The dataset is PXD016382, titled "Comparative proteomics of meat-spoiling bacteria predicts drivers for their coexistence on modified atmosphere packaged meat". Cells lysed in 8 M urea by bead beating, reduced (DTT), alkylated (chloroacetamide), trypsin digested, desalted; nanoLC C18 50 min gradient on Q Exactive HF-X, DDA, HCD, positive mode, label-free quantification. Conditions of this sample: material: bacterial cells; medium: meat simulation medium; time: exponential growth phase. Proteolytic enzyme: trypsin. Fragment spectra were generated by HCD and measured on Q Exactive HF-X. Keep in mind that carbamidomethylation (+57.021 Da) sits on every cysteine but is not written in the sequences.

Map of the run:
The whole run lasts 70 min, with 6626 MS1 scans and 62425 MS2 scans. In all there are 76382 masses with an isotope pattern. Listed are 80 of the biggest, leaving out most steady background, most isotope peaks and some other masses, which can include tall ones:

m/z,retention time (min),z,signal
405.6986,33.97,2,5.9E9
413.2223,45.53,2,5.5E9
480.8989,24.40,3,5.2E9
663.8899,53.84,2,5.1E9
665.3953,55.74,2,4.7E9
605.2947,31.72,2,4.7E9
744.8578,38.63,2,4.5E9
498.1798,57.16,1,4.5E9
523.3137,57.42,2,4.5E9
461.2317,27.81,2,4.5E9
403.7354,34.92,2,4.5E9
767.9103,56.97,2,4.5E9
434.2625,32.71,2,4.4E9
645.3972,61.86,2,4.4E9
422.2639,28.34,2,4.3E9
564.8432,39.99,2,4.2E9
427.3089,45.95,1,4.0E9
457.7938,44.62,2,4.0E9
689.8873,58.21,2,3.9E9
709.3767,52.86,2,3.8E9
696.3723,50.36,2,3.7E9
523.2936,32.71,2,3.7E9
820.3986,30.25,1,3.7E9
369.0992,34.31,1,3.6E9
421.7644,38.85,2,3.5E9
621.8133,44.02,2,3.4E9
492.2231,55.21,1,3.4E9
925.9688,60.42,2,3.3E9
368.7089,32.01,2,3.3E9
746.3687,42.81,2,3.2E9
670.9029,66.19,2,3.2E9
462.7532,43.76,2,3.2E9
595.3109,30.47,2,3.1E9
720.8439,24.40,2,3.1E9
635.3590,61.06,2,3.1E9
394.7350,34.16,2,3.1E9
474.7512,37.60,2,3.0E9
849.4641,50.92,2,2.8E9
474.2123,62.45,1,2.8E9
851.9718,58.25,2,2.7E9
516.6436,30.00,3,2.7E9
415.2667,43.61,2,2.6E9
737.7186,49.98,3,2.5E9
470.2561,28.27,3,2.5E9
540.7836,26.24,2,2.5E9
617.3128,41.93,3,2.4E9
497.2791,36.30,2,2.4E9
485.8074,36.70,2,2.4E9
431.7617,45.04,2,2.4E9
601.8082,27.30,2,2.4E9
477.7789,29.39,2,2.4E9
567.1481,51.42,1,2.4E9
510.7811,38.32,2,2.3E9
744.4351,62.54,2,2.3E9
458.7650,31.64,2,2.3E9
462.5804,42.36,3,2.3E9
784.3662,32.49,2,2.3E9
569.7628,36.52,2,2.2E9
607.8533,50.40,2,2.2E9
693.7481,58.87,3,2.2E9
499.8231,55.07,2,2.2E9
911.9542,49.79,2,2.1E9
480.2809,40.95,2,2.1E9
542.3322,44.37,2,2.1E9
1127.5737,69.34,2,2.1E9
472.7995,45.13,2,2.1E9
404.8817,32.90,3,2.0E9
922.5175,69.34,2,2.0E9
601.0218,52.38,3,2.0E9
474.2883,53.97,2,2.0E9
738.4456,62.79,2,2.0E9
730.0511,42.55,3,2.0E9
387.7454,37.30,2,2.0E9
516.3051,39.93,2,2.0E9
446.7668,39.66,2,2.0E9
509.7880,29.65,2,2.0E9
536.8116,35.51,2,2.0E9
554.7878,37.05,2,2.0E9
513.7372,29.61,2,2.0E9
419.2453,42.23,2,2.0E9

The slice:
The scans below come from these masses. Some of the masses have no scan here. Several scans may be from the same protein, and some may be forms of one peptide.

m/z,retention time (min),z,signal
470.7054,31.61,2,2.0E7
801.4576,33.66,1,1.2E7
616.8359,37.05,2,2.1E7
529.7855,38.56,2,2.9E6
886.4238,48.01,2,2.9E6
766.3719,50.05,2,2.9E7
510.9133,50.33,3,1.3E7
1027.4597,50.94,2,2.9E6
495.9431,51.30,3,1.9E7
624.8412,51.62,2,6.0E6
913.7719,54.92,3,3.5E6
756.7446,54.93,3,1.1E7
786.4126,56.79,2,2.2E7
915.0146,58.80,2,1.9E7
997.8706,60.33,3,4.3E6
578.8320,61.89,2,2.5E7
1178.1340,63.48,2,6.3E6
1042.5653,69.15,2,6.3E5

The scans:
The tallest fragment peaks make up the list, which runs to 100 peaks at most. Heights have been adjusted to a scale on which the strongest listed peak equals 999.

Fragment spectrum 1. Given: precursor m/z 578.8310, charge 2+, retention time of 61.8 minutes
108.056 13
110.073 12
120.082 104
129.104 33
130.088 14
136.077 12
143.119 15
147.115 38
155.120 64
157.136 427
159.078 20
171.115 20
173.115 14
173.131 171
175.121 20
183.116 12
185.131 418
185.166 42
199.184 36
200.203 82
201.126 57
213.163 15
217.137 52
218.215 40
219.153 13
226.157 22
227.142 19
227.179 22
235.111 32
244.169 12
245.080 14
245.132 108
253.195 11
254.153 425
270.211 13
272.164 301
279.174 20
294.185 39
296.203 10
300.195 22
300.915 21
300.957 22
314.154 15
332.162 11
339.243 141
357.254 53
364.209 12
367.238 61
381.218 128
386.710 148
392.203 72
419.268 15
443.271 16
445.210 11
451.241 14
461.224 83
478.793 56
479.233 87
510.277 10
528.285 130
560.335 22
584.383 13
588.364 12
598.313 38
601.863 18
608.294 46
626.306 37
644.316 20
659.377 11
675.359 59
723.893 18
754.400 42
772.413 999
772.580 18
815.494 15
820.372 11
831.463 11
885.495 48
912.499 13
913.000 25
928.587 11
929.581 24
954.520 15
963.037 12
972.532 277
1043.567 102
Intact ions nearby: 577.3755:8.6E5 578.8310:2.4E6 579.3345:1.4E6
Top candidate: LASIPFFSFK
Est. probability: 99%
From: Glycosyltransferase family 4 protein (RAK27_07640, A0AAW9K0Y7)
Fragment annotation:
- y1 +K, 147.12
- y2 +F, 294.19
- y3 +S, 381.22
- y4 +F, 528.29
- y5 +F, 675.36
- y6 +P, 772.41
- y6(2+), 386.71
- y7 +I, 885.50
- y8 +S, 972.53
- y9 +A, 1043.57
- b2 +LA, 185.13
- b3 +S, 272.16
- y1-18, 129.10
- y1-17, 130.09
- y4-18, 510.28
- y6-18, 754.40
- y8-18, 954.52
- b3-18, 254.15
- b4-18, 367.24
- a2, 157.14
- a3, 244.17
- internal AS, 159.08
- internal SI-28, 173.13
- internal SI-18, 183.12
- internal SI, 201.13
- internal PF-28, 217.14
- internal FS, 235.11
- internal PF, 245.13
- internal PFF, 392.20
- internal PFFS, 479.23
- internal PFFSF, 626.31
- immonium F, 120.08

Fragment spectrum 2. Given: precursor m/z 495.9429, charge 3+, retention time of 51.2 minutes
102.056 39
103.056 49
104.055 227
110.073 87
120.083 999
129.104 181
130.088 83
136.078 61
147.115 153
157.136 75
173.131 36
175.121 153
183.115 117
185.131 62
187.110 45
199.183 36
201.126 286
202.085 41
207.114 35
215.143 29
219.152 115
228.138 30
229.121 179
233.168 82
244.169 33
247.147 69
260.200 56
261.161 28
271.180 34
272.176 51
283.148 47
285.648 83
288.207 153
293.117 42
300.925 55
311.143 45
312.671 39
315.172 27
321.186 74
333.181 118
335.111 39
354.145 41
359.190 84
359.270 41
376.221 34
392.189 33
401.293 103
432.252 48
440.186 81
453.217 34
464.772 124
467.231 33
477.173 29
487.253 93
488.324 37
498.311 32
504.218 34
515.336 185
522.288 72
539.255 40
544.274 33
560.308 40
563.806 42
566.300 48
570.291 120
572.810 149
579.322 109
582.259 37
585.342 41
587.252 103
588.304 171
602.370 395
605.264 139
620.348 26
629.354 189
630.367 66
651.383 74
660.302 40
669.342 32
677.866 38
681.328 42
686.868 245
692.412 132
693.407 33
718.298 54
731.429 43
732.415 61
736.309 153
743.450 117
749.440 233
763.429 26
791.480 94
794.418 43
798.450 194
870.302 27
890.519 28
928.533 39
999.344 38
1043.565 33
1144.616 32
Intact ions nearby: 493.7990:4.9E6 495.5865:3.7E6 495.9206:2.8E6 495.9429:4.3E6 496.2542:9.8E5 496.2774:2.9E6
Top candidate: LDITDHVIFVGEK
Est. probability: 99%
From: Glycosyltransferase family 4 protein (RAK27_07640, A0AAW9K0Y7)
Fragment annotation:
- y1 +K, 147.12
- y3 +GE, 333.18
- y4 +V, 432.25
- y5 +F, 579.32
- y6 +I, 692.41
- y7 +V, 791.48
- y8 +H, 928.53
- y8(2+), 464.77
- y9 +D, 1043.57
- y9(2+), 522.29
- y10 +T, 1144.62
- y10(2+), 572.81
- y11(2+) +I, 629.35
- y12(2+) +D, 686.87
- b2 +LD, 229.12
- b7, 794.42
- y1-18, 129.10
- y1-17, 130.09
- y3-18, 315.17
- y10-18(2+), 563.81
- y11-18(2+), 620.35
- y12-18(2+), 677.87
- a2, 201.13
- internal TDH, 354.15
- internal TDHV, 453.22
- internal ITDH, 467.23
- immonium E, 102.06
- immonium H, 110.07
- immonium F, 120.08

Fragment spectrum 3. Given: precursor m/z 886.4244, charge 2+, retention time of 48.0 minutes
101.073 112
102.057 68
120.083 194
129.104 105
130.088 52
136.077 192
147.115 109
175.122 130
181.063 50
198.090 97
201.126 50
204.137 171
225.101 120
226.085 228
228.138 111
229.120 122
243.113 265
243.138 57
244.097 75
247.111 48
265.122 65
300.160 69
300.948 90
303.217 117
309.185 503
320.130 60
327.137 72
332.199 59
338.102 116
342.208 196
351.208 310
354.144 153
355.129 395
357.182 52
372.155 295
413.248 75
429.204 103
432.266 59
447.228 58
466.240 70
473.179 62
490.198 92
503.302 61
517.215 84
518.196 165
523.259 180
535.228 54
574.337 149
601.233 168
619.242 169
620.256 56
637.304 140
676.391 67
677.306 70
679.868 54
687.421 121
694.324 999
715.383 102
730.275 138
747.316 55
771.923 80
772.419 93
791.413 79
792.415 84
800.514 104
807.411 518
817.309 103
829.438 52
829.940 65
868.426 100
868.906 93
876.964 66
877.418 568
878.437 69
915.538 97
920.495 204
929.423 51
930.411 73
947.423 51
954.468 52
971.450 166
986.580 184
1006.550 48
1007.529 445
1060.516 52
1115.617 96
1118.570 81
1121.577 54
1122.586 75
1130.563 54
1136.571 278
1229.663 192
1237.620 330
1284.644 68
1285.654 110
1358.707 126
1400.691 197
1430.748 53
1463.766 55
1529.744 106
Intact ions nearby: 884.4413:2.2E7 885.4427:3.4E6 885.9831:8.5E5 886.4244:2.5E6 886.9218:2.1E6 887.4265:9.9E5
Top candidate: QNEYTESLIGNGN[+0.9840]FGK
Est. probability: 98%
From: Glycosyltransferase family 4 protein (RAK27_07640, A0AAW9K0Y7)
Fragment annotation:
- y1 +K, 147.12
- y2 +G, 204.14
- y3 +F, 351.21
- y4 +N[+0.9840], 466.24
- y5 +G, 523.26
- y6 +N, 637.30
- y7 +G, 694.32
- y8 +I, 807.41
- y9 +L, 920.50
- y10 +S, 1007.53
- y11 +E, 1136.57
- y12 +T, 1237.62
- y13 +Y, 1400.69
- y14 +E, 1529.74
- b2 +QN, 243.11
- b3 +E, 372.16
- b4 +Y, 535.23
- y1-18, 129.10
- y1-17, 130.09
- y11-18, 1118.57
- b2-18, 225.10
- b2-17, 226.09
- b3-18, 354.14
- b3-17, 355.13
- b4-18, 517.22
- b4-17, 518.20
- b5-17, 619.24
- b8-18, 947.42
- b9-18, 1060.52
- a1, 101.07
- prec-18(2+), 877.42
- internal SL, 201.13
- internal NE, 244.10
- internal YT-18, 247.11
- internal YT, 265.12
- internal GN[+0.9840]F, 320.13
- immonium E, 102.06
- immonium F, 120.08
- immonium Y, 136.08

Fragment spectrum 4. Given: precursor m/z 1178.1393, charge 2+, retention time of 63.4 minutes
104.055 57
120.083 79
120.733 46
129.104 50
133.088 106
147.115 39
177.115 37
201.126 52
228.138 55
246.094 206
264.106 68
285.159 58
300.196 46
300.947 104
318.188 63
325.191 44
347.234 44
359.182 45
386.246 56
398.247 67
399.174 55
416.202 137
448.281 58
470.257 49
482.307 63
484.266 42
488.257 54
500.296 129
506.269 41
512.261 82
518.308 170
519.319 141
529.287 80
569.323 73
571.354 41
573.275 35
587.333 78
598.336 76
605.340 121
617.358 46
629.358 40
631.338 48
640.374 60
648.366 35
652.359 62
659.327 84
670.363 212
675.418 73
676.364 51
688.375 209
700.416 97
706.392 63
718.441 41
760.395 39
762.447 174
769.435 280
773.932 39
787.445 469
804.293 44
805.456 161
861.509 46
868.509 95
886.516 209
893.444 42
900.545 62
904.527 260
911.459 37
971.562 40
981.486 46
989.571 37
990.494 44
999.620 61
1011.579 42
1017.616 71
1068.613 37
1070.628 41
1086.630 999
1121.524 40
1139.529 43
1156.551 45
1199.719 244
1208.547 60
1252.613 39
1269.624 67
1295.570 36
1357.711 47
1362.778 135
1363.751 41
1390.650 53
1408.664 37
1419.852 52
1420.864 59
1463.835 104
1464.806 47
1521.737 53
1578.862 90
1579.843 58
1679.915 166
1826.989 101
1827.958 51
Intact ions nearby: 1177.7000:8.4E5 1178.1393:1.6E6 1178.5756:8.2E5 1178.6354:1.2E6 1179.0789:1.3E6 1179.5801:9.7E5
Top candidate: MNIGLFTDTYLPQVSGVATSIK
Est. probability: 98%
From: Glycosyltransferase family 4 protein (RAK27_07640, A0AAW9K0Y7)
Fragment annotation:
- y1 +K, 147.12
- y3 +SI, 347.23
- y4 +T, 448.28
- y5 +A, 519.32
- y7 +GV, 675.42
- y8 +S, 762.45
- y9 +V, 861.51
- y10 +Q, 989.57
- y11 +P, 1086.63
- y12 +L, 1199.72
- y13 +Y, 1362.78
- y14 +T, 1463.84
- y15 +D, 1578.86
- y16 +T, 1679.92
- y17 +F, 1826.99
- b2 +MN, 246.09
- b3 +I, 359.18
- b4 +G, 416.20
- b5 +L, 529.29
- b6 +F, 676.36
- b10, 1156.55
- b11 +L, 1269.62
- y1-18, 129.10
- y10-18, 971.56
- y11-18, 1068.61
- b4-17, 399.17
- b5-17, 512.26
- b6-17, 659.33
- b10-17, 1139.53
- b11-17, 1252.61
- a6, 648.37
- internal GVA, 228.14
- internal NIG, 285.16
- internal GLF, 318.19
- internal PQV, 325.19
- internal NIGL, 398.25
- immonium M, 104.06
- immonium F, 120.08

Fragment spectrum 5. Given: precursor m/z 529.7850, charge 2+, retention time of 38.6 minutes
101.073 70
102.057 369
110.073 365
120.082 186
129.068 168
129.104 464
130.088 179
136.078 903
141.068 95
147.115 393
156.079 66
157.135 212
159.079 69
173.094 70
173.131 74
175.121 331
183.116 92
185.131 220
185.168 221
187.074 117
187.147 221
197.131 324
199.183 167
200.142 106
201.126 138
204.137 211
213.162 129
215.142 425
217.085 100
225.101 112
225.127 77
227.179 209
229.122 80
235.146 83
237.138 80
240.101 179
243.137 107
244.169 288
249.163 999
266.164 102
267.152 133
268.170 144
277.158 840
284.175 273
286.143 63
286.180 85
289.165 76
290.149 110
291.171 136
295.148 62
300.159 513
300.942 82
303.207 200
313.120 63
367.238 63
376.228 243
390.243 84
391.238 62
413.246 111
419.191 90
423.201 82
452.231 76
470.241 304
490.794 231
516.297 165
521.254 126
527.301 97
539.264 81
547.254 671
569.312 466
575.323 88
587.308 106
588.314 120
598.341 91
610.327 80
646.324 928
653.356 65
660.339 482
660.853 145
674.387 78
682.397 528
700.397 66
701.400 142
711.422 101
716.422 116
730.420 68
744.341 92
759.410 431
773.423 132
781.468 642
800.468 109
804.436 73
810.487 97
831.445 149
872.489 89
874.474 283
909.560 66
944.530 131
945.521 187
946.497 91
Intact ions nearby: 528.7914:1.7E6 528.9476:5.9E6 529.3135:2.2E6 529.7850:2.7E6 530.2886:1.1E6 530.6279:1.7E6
Top candidate: ADLLVQEDR
Est. probability: 99%
From: Bifunctional metallophosphatase/5'-nucleotidase (RAK27_13095, A0AAW9JWC3)
Fragment annotation:
- y1 +R, 175.12
- y2 +D, 290.15
- y3 +E, 419.19
- y4 +Q, 547.25
- y5 +V, 646.32
- y6 +L, 759.41
- y7 +L, 872.49
- b2 +AD, 187.07
- b3 +L, 300.16
- b4 +L, 413.25
- a2, 159.08
- immonium Q, 101.07
- immonium E, 102.06
Probably co-isolated: IATIIEENR/2 at m/z 529.80, with b2 185.13, b3 286.18, y2 289.17, y5 660.34, y6 773.42, y7 874.47

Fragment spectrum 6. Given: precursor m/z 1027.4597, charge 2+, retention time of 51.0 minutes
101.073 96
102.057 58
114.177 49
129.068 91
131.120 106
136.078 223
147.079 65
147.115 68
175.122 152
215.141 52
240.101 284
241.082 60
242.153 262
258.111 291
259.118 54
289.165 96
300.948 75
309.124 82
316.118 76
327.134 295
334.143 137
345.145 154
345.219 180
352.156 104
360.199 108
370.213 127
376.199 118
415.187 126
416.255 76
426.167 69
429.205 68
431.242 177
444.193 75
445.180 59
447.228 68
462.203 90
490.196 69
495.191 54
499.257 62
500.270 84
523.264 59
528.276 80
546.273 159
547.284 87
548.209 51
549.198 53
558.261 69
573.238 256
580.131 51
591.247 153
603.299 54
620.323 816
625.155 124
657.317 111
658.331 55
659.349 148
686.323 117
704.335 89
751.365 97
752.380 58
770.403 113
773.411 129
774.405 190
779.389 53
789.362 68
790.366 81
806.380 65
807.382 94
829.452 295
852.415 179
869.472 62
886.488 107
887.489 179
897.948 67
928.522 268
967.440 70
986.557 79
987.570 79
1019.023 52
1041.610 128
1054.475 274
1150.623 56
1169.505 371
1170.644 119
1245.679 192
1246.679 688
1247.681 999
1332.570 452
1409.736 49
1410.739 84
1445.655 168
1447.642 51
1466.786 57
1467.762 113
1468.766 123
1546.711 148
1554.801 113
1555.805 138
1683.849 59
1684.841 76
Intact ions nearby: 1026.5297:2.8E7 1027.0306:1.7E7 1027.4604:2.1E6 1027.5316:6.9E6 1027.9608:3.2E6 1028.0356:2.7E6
Top candidate: EQSYTLYDSDTMPFSNR
Est. probability: 99%
From: Octanoyl-[GcvH]:protein N-octanoyltransferase (lipL, A0AAW9K9E8)
Fragment annotation:
- y1 +R, 175.12
- y2 +N, 289.17
- y3 +S, 376.20
- y4 +F, 523.26
- y5 +P, 620.32
- y6 +M, 751.37
- y7 +T, 852.42
- y8 +D, 967.44
- y9 +S, 1054.48
- y10 +D, 1169.51
- y11 +Y, 1332.57
- y12 +L, 1445.66
- y13 +T, 1546.71
- b2 +EQ, 258.11
- b3 +S, 345.15
- y5-17, 603.30
- b2-18, 240.10
- b2-17, 241.08
- b3-18, 327.13
- b4-18, 490.20
- b5-18, 591.25
- b6-18, 704.34
- a1, 102.06
- internal SYT-18, 334.14
- internal SYT, 352.16
- internal DTMP, 445.18
- immonium Q, 101.07
- immonium Y, 136.08
Probably co-isolated: LQQESGYPYVINIDAANR/2 at m/z 1026.03, with b2 242.15, b3 370.21, y4 431.24, b4 499.26, y5 546.27, b7 806.38, y8 886.49, y11 1245.68

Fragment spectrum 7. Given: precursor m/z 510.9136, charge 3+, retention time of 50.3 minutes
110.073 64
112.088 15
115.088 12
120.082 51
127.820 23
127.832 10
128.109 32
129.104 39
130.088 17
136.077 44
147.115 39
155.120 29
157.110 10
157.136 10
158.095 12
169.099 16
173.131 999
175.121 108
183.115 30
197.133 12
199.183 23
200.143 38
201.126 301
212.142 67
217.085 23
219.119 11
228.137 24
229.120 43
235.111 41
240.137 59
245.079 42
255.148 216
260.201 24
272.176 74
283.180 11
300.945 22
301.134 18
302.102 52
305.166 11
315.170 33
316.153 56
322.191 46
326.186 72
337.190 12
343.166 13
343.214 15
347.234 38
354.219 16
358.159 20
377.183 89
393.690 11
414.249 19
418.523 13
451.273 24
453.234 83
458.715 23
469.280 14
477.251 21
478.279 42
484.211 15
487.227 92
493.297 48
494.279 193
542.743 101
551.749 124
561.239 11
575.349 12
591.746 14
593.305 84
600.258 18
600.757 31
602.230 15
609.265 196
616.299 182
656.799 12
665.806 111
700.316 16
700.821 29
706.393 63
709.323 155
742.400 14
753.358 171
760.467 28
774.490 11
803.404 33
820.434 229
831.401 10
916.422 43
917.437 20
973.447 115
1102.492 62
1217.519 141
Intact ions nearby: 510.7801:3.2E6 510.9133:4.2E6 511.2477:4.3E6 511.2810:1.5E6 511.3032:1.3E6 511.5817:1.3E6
Top candidate: ISIDEGYHYMFR
Est. probability: 99%
From: Octanoyl-[GcvH]:protein N-octanoyltransferase (lipL, A0AAW9K9E8)
Fragment annotation:
- y1 +R, 175.12
- y2 +F, 322.19
- y3 +M, 453.23
- y4 +Y, 616.30
- y5 +H, 753.36
- y5(2+), 377.18
- y6 +Y, 916.42
- y6(2+), 458.72
- y7 +G, 973.45
- y7(2+), 487.23
- y8 +E, 1102.49
- y8(2+), 551.75
- y9 +D, 1217.52
- y9(2+), 609.27
- y10(2+) +I, 665.81
- y11(2+) +S, 709.32
- b2 +IS, 201.13
- y1-18, 157.11
- y1-17, 158.10
- y2-17, 305.17
- y8-18(2+), 542.74
- y9-18(2+), 600.26
- y10-18(2+), 656.80
- y11-18(2+), 700.32
- b2-18, 183.12
- a2, 173.13
- internal DE-28, 217.09
- internal ID, 229.12
- internal DE, 245.08
- internal YH, 301.13
- internal DEG, 302.10
- internal SID, 316.15
- immonium H, 110.07
- immonium R-17, 112.09
- immonium F, 120.08
- immonium Y, 136.08
Probably co-isolated: SLNIDMSLK/2 at m/z 510.78, with y1 147.12, y2 260.20, b3 315.17, y3 347.23, y4 478.28, y5 593.31, y6 706.39, y7 820.43

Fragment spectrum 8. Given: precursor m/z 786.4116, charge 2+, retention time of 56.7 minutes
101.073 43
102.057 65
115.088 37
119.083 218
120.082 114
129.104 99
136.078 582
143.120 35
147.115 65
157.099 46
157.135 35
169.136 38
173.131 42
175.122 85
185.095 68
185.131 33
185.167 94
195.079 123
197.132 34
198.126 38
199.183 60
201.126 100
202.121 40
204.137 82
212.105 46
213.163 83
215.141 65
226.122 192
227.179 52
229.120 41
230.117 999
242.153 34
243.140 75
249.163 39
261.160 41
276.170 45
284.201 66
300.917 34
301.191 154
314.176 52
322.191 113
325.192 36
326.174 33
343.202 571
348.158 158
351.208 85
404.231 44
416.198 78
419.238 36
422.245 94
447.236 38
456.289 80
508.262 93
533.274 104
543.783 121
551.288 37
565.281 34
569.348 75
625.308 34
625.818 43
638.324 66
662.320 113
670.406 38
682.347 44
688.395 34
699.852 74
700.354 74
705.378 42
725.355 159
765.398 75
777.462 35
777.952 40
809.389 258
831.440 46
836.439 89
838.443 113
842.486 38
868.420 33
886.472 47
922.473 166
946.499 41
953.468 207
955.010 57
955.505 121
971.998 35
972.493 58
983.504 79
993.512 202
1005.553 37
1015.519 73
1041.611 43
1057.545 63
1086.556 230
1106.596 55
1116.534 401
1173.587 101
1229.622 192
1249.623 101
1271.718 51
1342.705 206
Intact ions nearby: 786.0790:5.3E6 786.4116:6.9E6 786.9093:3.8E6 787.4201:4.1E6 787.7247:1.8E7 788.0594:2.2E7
Top candidate: TQLLYDISSEAFGK
Est. probability: 99%
From: Glycosyltransferase family 4 protein (RAK27_07640, A0AAW9K0Y7)
Fragment annotation:
- y1 +K, 147.12
- y2 +G, 204.14
- y3 +F, 351.21
- y4 +A, 422.25
- y5 +E, 551.29
- y6 +S, 638.32
- y7 +S, 725.36
- y8 +I, 838.44
- y9 +D, 953.47
- y10 +Y, 1116.53
- y11 +L, 1229.62
- y12 +L, 1342.71
- b2 +TQ, 230.12
- b3 +L, 343.20
- b4 +L, 456.29
- y1-18, 129.10
- y5-18, 533.27
- b2-18, 212.11
- b3-18, 325.19
- b3-17, 326.17
- a2, 202.12
- internal IS-28, 173.13
- internal LL-28, 199.18
- internal IS, 201.13
- internal LL, 227.18
- internal DI, 229.12
- internal QL, 242.15
- internal EAF, 348.16
- immonium Q, 101.07
- immonium E, 102.06
- immonium F, 120.08
- immonium Y, 136.08

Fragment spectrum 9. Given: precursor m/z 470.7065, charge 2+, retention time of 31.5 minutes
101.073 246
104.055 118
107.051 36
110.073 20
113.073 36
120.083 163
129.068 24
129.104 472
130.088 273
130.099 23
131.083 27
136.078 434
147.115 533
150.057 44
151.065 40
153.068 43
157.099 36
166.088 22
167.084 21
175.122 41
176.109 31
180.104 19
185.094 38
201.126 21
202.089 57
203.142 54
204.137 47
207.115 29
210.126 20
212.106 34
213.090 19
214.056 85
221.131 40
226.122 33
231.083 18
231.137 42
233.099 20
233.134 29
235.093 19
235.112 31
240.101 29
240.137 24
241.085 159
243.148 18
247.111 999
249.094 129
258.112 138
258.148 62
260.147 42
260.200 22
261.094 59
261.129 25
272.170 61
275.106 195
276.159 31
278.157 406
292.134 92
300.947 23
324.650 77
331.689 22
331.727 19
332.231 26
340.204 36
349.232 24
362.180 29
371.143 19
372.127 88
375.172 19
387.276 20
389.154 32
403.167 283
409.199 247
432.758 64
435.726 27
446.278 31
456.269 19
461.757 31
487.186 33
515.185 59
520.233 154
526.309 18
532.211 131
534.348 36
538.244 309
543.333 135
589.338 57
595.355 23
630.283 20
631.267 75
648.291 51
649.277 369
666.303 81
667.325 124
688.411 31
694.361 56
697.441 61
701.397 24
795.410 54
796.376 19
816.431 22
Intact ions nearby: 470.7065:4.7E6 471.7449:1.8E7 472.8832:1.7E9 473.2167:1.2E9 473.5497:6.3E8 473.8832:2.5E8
Top candidate: no confident match

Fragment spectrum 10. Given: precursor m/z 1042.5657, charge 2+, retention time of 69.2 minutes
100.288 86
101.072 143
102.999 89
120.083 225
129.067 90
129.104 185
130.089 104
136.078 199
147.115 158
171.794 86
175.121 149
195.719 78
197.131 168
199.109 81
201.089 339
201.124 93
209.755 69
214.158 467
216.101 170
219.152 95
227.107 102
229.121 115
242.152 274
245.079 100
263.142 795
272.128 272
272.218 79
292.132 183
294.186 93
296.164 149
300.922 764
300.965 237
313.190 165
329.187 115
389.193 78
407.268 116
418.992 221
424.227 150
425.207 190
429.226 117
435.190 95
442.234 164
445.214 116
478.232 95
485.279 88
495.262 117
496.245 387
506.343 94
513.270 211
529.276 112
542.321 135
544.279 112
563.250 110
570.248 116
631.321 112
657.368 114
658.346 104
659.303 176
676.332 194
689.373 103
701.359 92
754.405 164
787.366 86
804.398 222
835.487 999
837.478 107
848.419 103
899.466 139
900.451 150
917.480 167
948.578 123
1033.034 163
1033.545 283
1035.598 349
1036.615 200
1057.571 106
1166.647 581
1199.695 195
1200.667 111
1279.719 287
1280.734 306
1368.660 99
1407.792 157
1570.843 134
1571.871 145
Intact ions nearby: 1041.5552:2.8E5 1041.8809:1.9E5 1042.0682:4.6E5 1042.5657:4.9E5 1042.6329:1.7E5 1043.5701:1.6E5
Top candidate: QIAEAYQIMSIPTMVLFK at M+1
Est. probability: 99%
From: Thioredoxin (RAK27_07600, A0AAW9JSD0)
Fragment annotation:
- y1 +K, 147.12
- y2 +F, 294.19
- y3 +L, 407.27
- y4 +V, 506.34
- y7 +PTM, 835.49
- y8 +I, 948.58
- y9 +S, 1035.60
- y10 +M, 1166.65
- y11 +I, 1279.72
- y12 +Q, 1407.79
- y13 +Y, 1570.84
- b2 +QI, 242.15
- b3 +A, 313.19
- b4 +E, 442.23
- b5 +A, 513.27
- b6 +Y, 676.33
- b7 +Q, 804.40
- b8 +I, 917.48
- y1-18, 129.10
- y1-17, 130.09
- b3-17, 296.16
- b4-18, 424.23
- b4-17, 425.21
- b5-18, 495.26
- b5-17, 496.25
- b6-17, 659.30
- b7-17, 787.37
- b8-18, 899.47
- b8-17, 900.45
- a1, 101.07
- a2, 214.16
- a5, 485.28
- prec-18(2+), 1033.03
- prec-17(2+), 1033.55
- internal PT, 199.11
- internal AE, 201.09
- internal SI, 201.12
- internal AEA, 272.13
- internal YQ, 292.13
- internal AEAY, 435.19
- internal PTMVLF, 689.37
- immonium F, 120.08
- immonium Y, 136.08
- y11 M+1, 1280.73

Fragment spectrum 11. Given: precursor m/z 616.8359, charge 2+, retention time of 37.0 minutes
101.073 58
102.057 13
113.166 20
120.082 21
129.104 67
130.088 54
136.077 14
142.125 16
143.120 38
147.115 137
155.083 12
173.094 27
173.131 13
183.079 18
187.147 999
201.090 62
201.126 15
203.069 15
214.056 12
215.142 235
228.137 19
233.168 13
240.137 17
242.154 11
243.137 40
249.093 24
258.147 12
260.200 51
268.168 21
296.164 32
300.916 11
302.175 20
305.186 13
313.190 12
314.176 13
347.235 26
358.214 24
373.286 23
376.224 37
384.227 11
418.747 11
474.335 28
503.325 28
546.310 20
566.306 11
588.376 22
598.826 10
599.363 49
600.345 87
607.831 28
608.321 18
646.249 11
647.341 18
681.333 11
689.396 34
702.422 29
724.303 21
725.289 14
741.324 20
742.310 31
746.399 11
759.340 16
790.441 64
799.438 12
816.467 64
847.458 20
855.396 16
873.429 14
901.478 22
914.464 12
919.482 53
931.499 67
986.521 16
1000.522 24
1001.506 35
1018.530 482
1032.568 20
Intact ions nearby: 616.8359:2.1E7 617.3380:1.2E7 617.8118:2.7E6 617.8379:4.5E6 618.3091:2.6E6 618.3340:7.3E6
Top candidate: TLSDNNNTLIK
Est. probability: 99%
From: Octanoyl-[GcvH]:protein N-octanoyltransferase (lipL, A0AAW9K9E8)
Fragment annotation:
- y1 +K, 147.12
- y2 +I, 260.20
- y3 +L, 373.29
- y4 +T, 474.34
- y5 +N, 588.38
- y6 +N, 702.42
- y7 +N, 816.47
- y8 +D, 931.50
- y9 +S, 1018.53
- y10(2+) +L, 566.31
- b2 +TL, 215.14
- b3 +S, 302.18
- b7, 759.34
- y1-18, 129.10
- y1-17, 130.09
- y7-17, 799.44
- y8-17, 914.46
- y9-18, 1000.52
- y9-17, 1001.51
- b7-18, 741.32
- b7-17, 742.31
- a2, 187.15
- prec-18(2+), 607.83
- prec-17(2+), 608.32
- internal LS-28, 173.13
- internal LS, 201.13
- internal SD, 203.07
Probably co-isolated: EAIETADGVTVK/2 at m/z 616.83, with b2 201.09, b3 314.18, y3 347.24, y5 503.33, y7 689.40, y8 790.44, y9 919.48, y10 1032.57

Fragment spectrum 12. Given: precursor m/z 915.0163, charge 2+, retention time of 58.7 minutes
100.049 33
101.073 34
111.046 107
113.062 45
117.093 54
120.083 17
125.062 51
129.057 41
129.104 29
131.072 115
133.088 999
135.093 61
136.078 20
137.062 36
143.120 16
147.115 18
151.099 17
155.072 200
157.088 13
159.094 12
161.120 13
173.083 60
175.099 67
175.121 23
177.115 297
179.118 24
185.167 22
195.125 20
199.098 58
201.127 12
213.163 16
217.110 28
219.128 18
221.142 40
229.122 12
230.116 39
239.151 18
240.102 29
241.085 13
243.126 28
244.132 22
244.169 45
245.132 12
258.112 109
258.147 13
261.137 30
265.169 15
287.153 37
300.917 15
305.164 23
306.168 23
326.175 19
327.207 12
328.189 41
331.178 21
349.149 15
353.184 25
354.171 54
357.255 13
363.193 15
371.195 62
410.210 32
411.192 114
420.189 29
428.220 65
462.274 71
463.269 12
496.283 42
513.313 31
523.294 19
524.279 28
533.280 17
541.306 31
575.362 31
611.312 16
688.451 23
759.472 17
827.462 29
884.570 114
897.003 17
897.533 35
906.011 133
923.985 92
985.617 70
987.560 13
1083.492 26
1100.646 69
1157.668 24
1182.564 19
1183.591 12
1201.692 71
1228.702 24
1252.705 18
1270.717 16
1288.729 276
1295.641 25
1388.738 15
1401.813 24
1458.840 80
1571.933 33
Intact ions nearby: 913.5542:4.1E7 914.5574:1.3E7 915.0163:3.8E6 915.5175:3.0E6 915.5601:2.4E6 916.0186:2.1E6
Top candidate: QELGISTDTPVLLSLSR
Est. probability: 99%
From: Glycosyltransferase family 4 protein (RAK27_07640, A0AAW9K0Y7)
Fragment annotation:
- y1 +R, 175.12
- y4 +SLS, 462.27
- y5 +L, 575.36
- y6 +L, 688.45
- y8 +PV, 884.57
- y9 +T, 985.62
- y10 +D, 1100.65
- y11 +T, 1201.69
- y12 +S, 1288.73
- y13 +I, 1401.81
- y14 +G, 1458.84
- y15 +L, 1571.93
- b2 +QE, 258.11
- b3 +L, 371.20
- b4 +G, 428.22
- b5 +I, 541.31
- y12-18, 1270.72
- b2-18, 240.10
- b2-17, 241.09
- b3-18, 353.18
- b3-17, 354.17
- b4-18, 410.21
- b4-17, 411.19
- b5-18, 523.29
- b5-17, 524.28
- b6-17, 611.31
- a1, 101.07
- a2, 230.12
- a5, 513.31
- prec-18(2+), 906.01
- internal GIS, 258.15

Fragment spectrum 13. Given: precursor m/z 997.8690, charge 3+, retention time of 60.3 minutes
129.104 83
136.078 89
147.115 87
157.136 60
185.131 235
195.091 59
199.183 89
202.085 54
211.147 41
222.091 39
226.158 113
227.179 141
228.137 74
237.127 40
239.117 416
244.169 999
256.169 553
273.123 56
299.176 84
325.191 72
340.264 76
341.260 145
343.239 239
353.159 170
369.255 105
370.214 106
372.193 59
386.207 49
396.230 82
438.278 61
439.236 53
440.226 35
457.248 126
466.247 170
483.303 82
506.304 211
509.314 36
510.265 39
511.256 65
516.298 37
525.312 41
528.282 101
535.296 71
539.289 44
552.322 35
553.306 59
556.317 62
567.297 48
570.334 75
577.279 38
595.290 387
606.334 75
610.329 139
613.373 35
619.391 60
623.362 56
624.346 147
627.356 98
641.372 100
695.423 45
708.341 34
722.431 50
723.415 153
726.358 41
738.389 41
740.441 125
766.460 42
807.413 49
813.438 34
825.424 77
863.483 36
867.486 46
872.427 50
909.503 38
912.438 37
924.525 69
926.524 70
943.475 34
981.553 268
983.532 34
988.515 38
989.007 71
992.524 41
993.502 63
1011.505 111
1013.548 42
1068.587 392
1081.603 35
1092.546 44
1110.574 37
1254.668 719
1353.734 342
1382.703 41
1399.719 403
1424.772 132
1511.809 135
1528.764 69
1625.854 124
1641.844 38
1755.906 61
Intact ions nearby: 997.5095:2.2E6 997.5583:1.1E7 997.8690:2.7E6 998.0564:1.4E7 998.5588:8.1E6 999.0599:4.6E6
Top candidate: unidentified

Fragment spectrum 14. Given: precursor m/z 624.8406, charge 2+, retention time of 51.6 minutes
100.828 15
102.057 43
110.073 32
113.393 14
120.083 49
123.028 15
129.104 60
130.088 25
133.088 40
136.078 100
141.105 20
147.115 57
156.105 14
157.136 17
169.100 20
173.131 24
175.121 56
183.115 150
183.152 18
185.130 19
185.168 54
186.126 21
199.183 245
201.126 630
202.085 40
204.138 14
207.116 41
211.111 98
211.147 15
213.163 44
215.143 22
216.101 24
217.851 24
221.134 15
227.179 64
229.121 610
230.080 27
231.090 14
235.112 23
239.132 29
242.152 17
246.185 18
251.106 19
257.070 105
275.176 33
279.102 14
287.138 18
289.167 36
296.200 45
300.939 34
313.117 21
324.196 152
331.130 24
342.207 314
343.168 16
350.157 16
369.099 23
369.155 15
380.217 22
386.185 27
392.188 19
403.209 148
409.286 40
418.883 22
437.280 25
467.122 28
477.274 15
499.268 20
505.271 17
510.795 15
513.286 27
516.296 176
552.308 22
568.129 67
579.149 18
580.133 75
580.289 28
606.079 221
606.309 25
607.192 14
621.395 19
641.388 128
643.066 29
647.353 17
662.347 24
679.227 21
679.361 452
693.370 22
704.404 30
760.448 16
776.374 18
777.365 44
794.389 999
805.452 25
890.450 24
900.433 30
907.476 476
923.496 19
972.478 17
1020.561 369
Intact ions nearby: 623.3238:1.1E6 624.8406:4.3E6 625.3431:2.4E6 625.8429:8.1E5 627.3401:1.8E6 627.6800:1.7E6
Top candidate: EVLIDYLNNR
Est. probability: 99%
From: Thioredoxin (RAK27_07600, A0AAW9JSD0)
Fragment annotation:
- y1 +R, 175.12
- y2 +N, 289.17
- y3 +N, 403.21
- y4 +L, 516.30
- y5 +Y, 679.36
- y6 +D, 794.39
- y7 +I, 907.48
- y8 +L, 1020.56
- b2 +EV, 229.12
- b3 +L, 342.21
- y3-17, 386.19
- y4-17, 499.27
- y6-18, 776.37
- y6-17, 777.37
- y7-17, 890.45
- b2-18, 211.11
- b3-18, 324.20
- b4-18, 437.28
- b5-18, 552.31
- a1, 102.06
- a2, 201.13
- internal VL-28, 185.17
- internal LI-28, 199.18
- internal VL, 213.16
- internal LI, 227.18
- internal DY-28, 251.11
- internal DY, 279.10
- internal IDY, 392.19
- internal LIDY, 505.27
- immonium Y, 136.08

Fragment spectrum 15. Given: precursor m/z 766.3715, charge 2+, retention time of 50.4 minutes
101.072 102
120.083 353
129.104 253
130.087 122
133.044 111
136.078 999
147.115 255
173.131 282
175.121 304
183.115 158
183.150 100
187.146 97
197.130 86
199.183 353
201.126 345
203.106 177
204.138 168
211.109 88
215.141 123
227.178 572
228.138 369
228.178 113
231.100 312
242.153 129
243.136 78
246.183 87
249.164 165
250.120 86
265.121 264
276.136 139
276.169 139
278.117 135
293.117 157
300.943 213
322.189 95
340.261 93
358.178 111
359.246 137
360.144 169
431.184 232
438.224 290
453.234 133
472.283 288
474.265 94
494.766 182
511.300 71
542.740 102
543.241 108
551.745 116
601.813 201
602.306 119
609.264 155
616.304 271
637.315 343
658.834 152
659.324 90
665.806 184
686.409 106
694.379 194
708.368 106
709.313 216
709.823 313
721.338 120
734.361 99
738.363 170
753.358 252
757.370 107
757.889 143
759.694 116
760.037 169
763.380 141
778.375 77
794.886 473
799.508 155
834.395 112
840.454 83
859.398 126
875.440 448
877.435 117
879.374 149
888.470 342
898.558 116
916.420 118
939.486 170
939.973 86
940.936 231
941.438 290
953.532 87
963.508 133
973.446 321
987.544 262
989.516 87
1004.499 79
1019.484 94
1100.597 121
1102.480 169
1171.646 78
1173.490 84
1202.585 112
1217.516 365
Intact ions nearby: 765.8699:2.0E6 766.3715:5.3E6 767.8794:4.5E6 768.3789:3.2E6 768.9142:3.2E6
Top candidate: ISIDEGYHYMFR at M+1
Est. probability: 99%
From: Octanoyl-[GcvH]:protein N-octanoyltransferase (lipL, A0AAW9K9E8)
Fragment annotation:
- y1 +R, 175.12
- y2 +F, 322.19
- y3 +M, 453.23
- y4 +Y, 616.30
- y5 +H, 753.36
- y6 +Y, 916.42
- y7 +G, 973.45
- y8 +E, 1102.48
- y8(2+), 551.75
- y9 +D, 1217.52
- y9(2+), 609.26
- y10(2+) +I, 665.81
- y11(2+) +S, 709.31
- b2 +IS, 201.13
- b7, 778.38
- y8-18(2+), 542.74
- y8-17(2+), 543.24
- b2-18, 183.12
- a2, 173.13
- immonium F, 120.08
- immonium Y, 136.08

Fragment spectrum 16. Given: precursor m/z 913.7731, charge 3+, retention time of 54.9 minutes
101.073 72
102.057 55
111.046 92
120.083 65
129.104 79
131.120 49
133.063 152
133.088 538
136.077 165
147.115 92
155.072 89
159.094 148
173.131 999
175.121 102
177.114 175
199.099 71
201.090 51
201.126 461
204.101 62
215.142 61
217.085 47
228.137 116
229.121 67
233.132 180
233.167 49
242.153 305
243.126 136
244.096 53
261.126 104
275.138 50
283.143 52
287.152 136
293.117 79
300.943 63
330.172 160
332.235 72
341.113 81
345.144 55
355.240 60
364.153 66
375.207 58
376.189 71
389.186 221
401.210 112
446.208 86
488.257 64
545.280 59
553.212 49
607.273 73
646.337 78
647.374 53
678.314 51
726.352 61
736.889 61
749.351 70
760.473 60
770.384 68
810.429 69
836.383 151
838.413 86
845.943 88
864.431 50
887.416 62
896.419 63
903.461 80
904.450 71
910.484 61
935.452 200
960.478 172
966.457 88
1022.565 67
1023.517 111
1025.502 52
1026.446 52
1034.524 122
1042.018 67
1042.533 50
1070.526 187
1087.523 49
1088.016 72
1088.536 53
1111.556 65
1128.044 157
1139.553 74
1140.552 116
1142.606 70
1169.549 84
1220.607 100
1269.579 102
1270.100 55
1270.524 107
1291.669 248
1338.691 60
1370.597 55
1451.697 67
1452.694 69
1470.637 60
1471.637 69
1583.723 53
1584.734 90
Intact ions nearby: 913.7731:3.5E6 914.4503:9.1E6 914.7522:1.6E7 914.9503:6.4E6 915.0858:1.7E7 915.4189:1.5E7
Top candidate: SIEAYEITESYCPGDFDLSIDGKK at M+2
Est. probability: 90%
From: Octanoyl-[GcvH]:protein N-octanoyltransferase (lipL, A0AAW9K9E8)
Fragment annotation:
- y1 +K, 147.12
- y3 +GK, 332.24
- y6 +SID, 647.37
- y7 +L, 760.47
- y9 +FD, 1022.57
- y12 +PGD, 1291.67
- y12(2+), 646.34
- y13 +C, 1451.70
- y13(2+), 726.35
- y17(2+), 966.46
- y19(2+) +EI, 1087.52
- b2 +SI, 201.13
- b3 +E, 330.17
- b4 +A, 401.21
- y1-18, 129.10
- a2, 173.13
- internal EAY, 364.15
- immonium E, 102.06
- immonium F, 120.08
- immonium Y, 136.08
- y19(2+) M+1, 1088.02
- y13 M+1, 1452.69

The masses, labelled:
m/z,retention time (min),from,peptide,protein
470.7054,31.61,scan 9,unknown,-
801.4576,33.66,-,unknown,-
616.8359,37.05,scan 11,TLSDNNNTLIK,lipL
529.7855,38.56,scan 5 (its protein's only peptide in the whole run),ADLLVQEDR,Bifunctional metallophosphatase/5'-nucleotidase (A0AAW9JWC3) (rests on one peptide)
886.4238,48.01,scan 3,QNEYTESLIGNGN[+0.9840]FGK,Glycosyltransferase family 4 protein (A0AAW9K0Y7)
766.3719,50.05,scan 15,ISIDEGYHYMFR at M+1,lipL
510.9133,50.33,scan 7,ISIDEGYHYMFR,lipL
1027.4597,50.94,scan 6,EQSYTLYDSDTMPFSNR,lipL
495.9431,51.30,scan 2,LDITDHVIFVGEK,Glycosyltransferase family 4 protein (A0AAW9K0Y7)
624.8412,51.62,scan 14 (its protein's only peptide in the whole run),EVLIDYLNNR,Thioredoxin (A0AAW9JSD0) (rests on one peptide)
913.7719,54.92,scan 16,SIEAYEITESYCPGDFDLSIDGKK at M+2,lipL
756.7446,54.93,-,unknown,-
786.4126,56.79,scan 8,TQLLYDISSEAFGK,Glycosyltransferase family 4 protein (A0AAW9K0Y7)
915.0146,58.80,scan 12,QELGISTDTPVLLSLSR,Glycosyltransferase family 4 protein (A0AAW9K0Y7)
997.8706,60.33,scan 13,unknown,-
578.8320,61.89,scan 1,LASIPFFSFK,Glycosyltransferase family 4 protein (A0AAW9K0Y7)
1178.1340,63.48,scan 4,MNIGLFTDTYLPQVSGVATSIK,Glycosyltransferase family 4 protein (A0AAW9K0Y7)
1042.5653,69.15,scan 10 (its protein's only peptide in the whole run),QIAEAYQIMSIPTMVLFK at M+1,Thioredoxin (A0AAW9JSD0) (rests on one peptide)

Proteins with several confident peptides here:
- Scans 1, 2, 3, 4, 8 and 12: 6 peptides of Glycosyltransferase family 4 protein (RAK27_07640, A0AAW9K0Y7). These scans cover residues 1-22, 55-64, 193-209, 254-266, 308-323 and 353-366 of its 394 residues.
- Scans 6, 7, 11, 15 and 16: 4 peptides of Octanoyl-[GcvH]:protein N-octanoyltransferase (lipL, A0AAW9K9E8). These scans cover residues 12-28, 118-129, 141-164 and 244-254 of its 290 residues.
- Scans 10 and 14: 2 peptides of Thioredoxin (RAK27_07600, A0AAW9JSD0). These scans cover residues 62-79 and 94-103 of its 109 residues.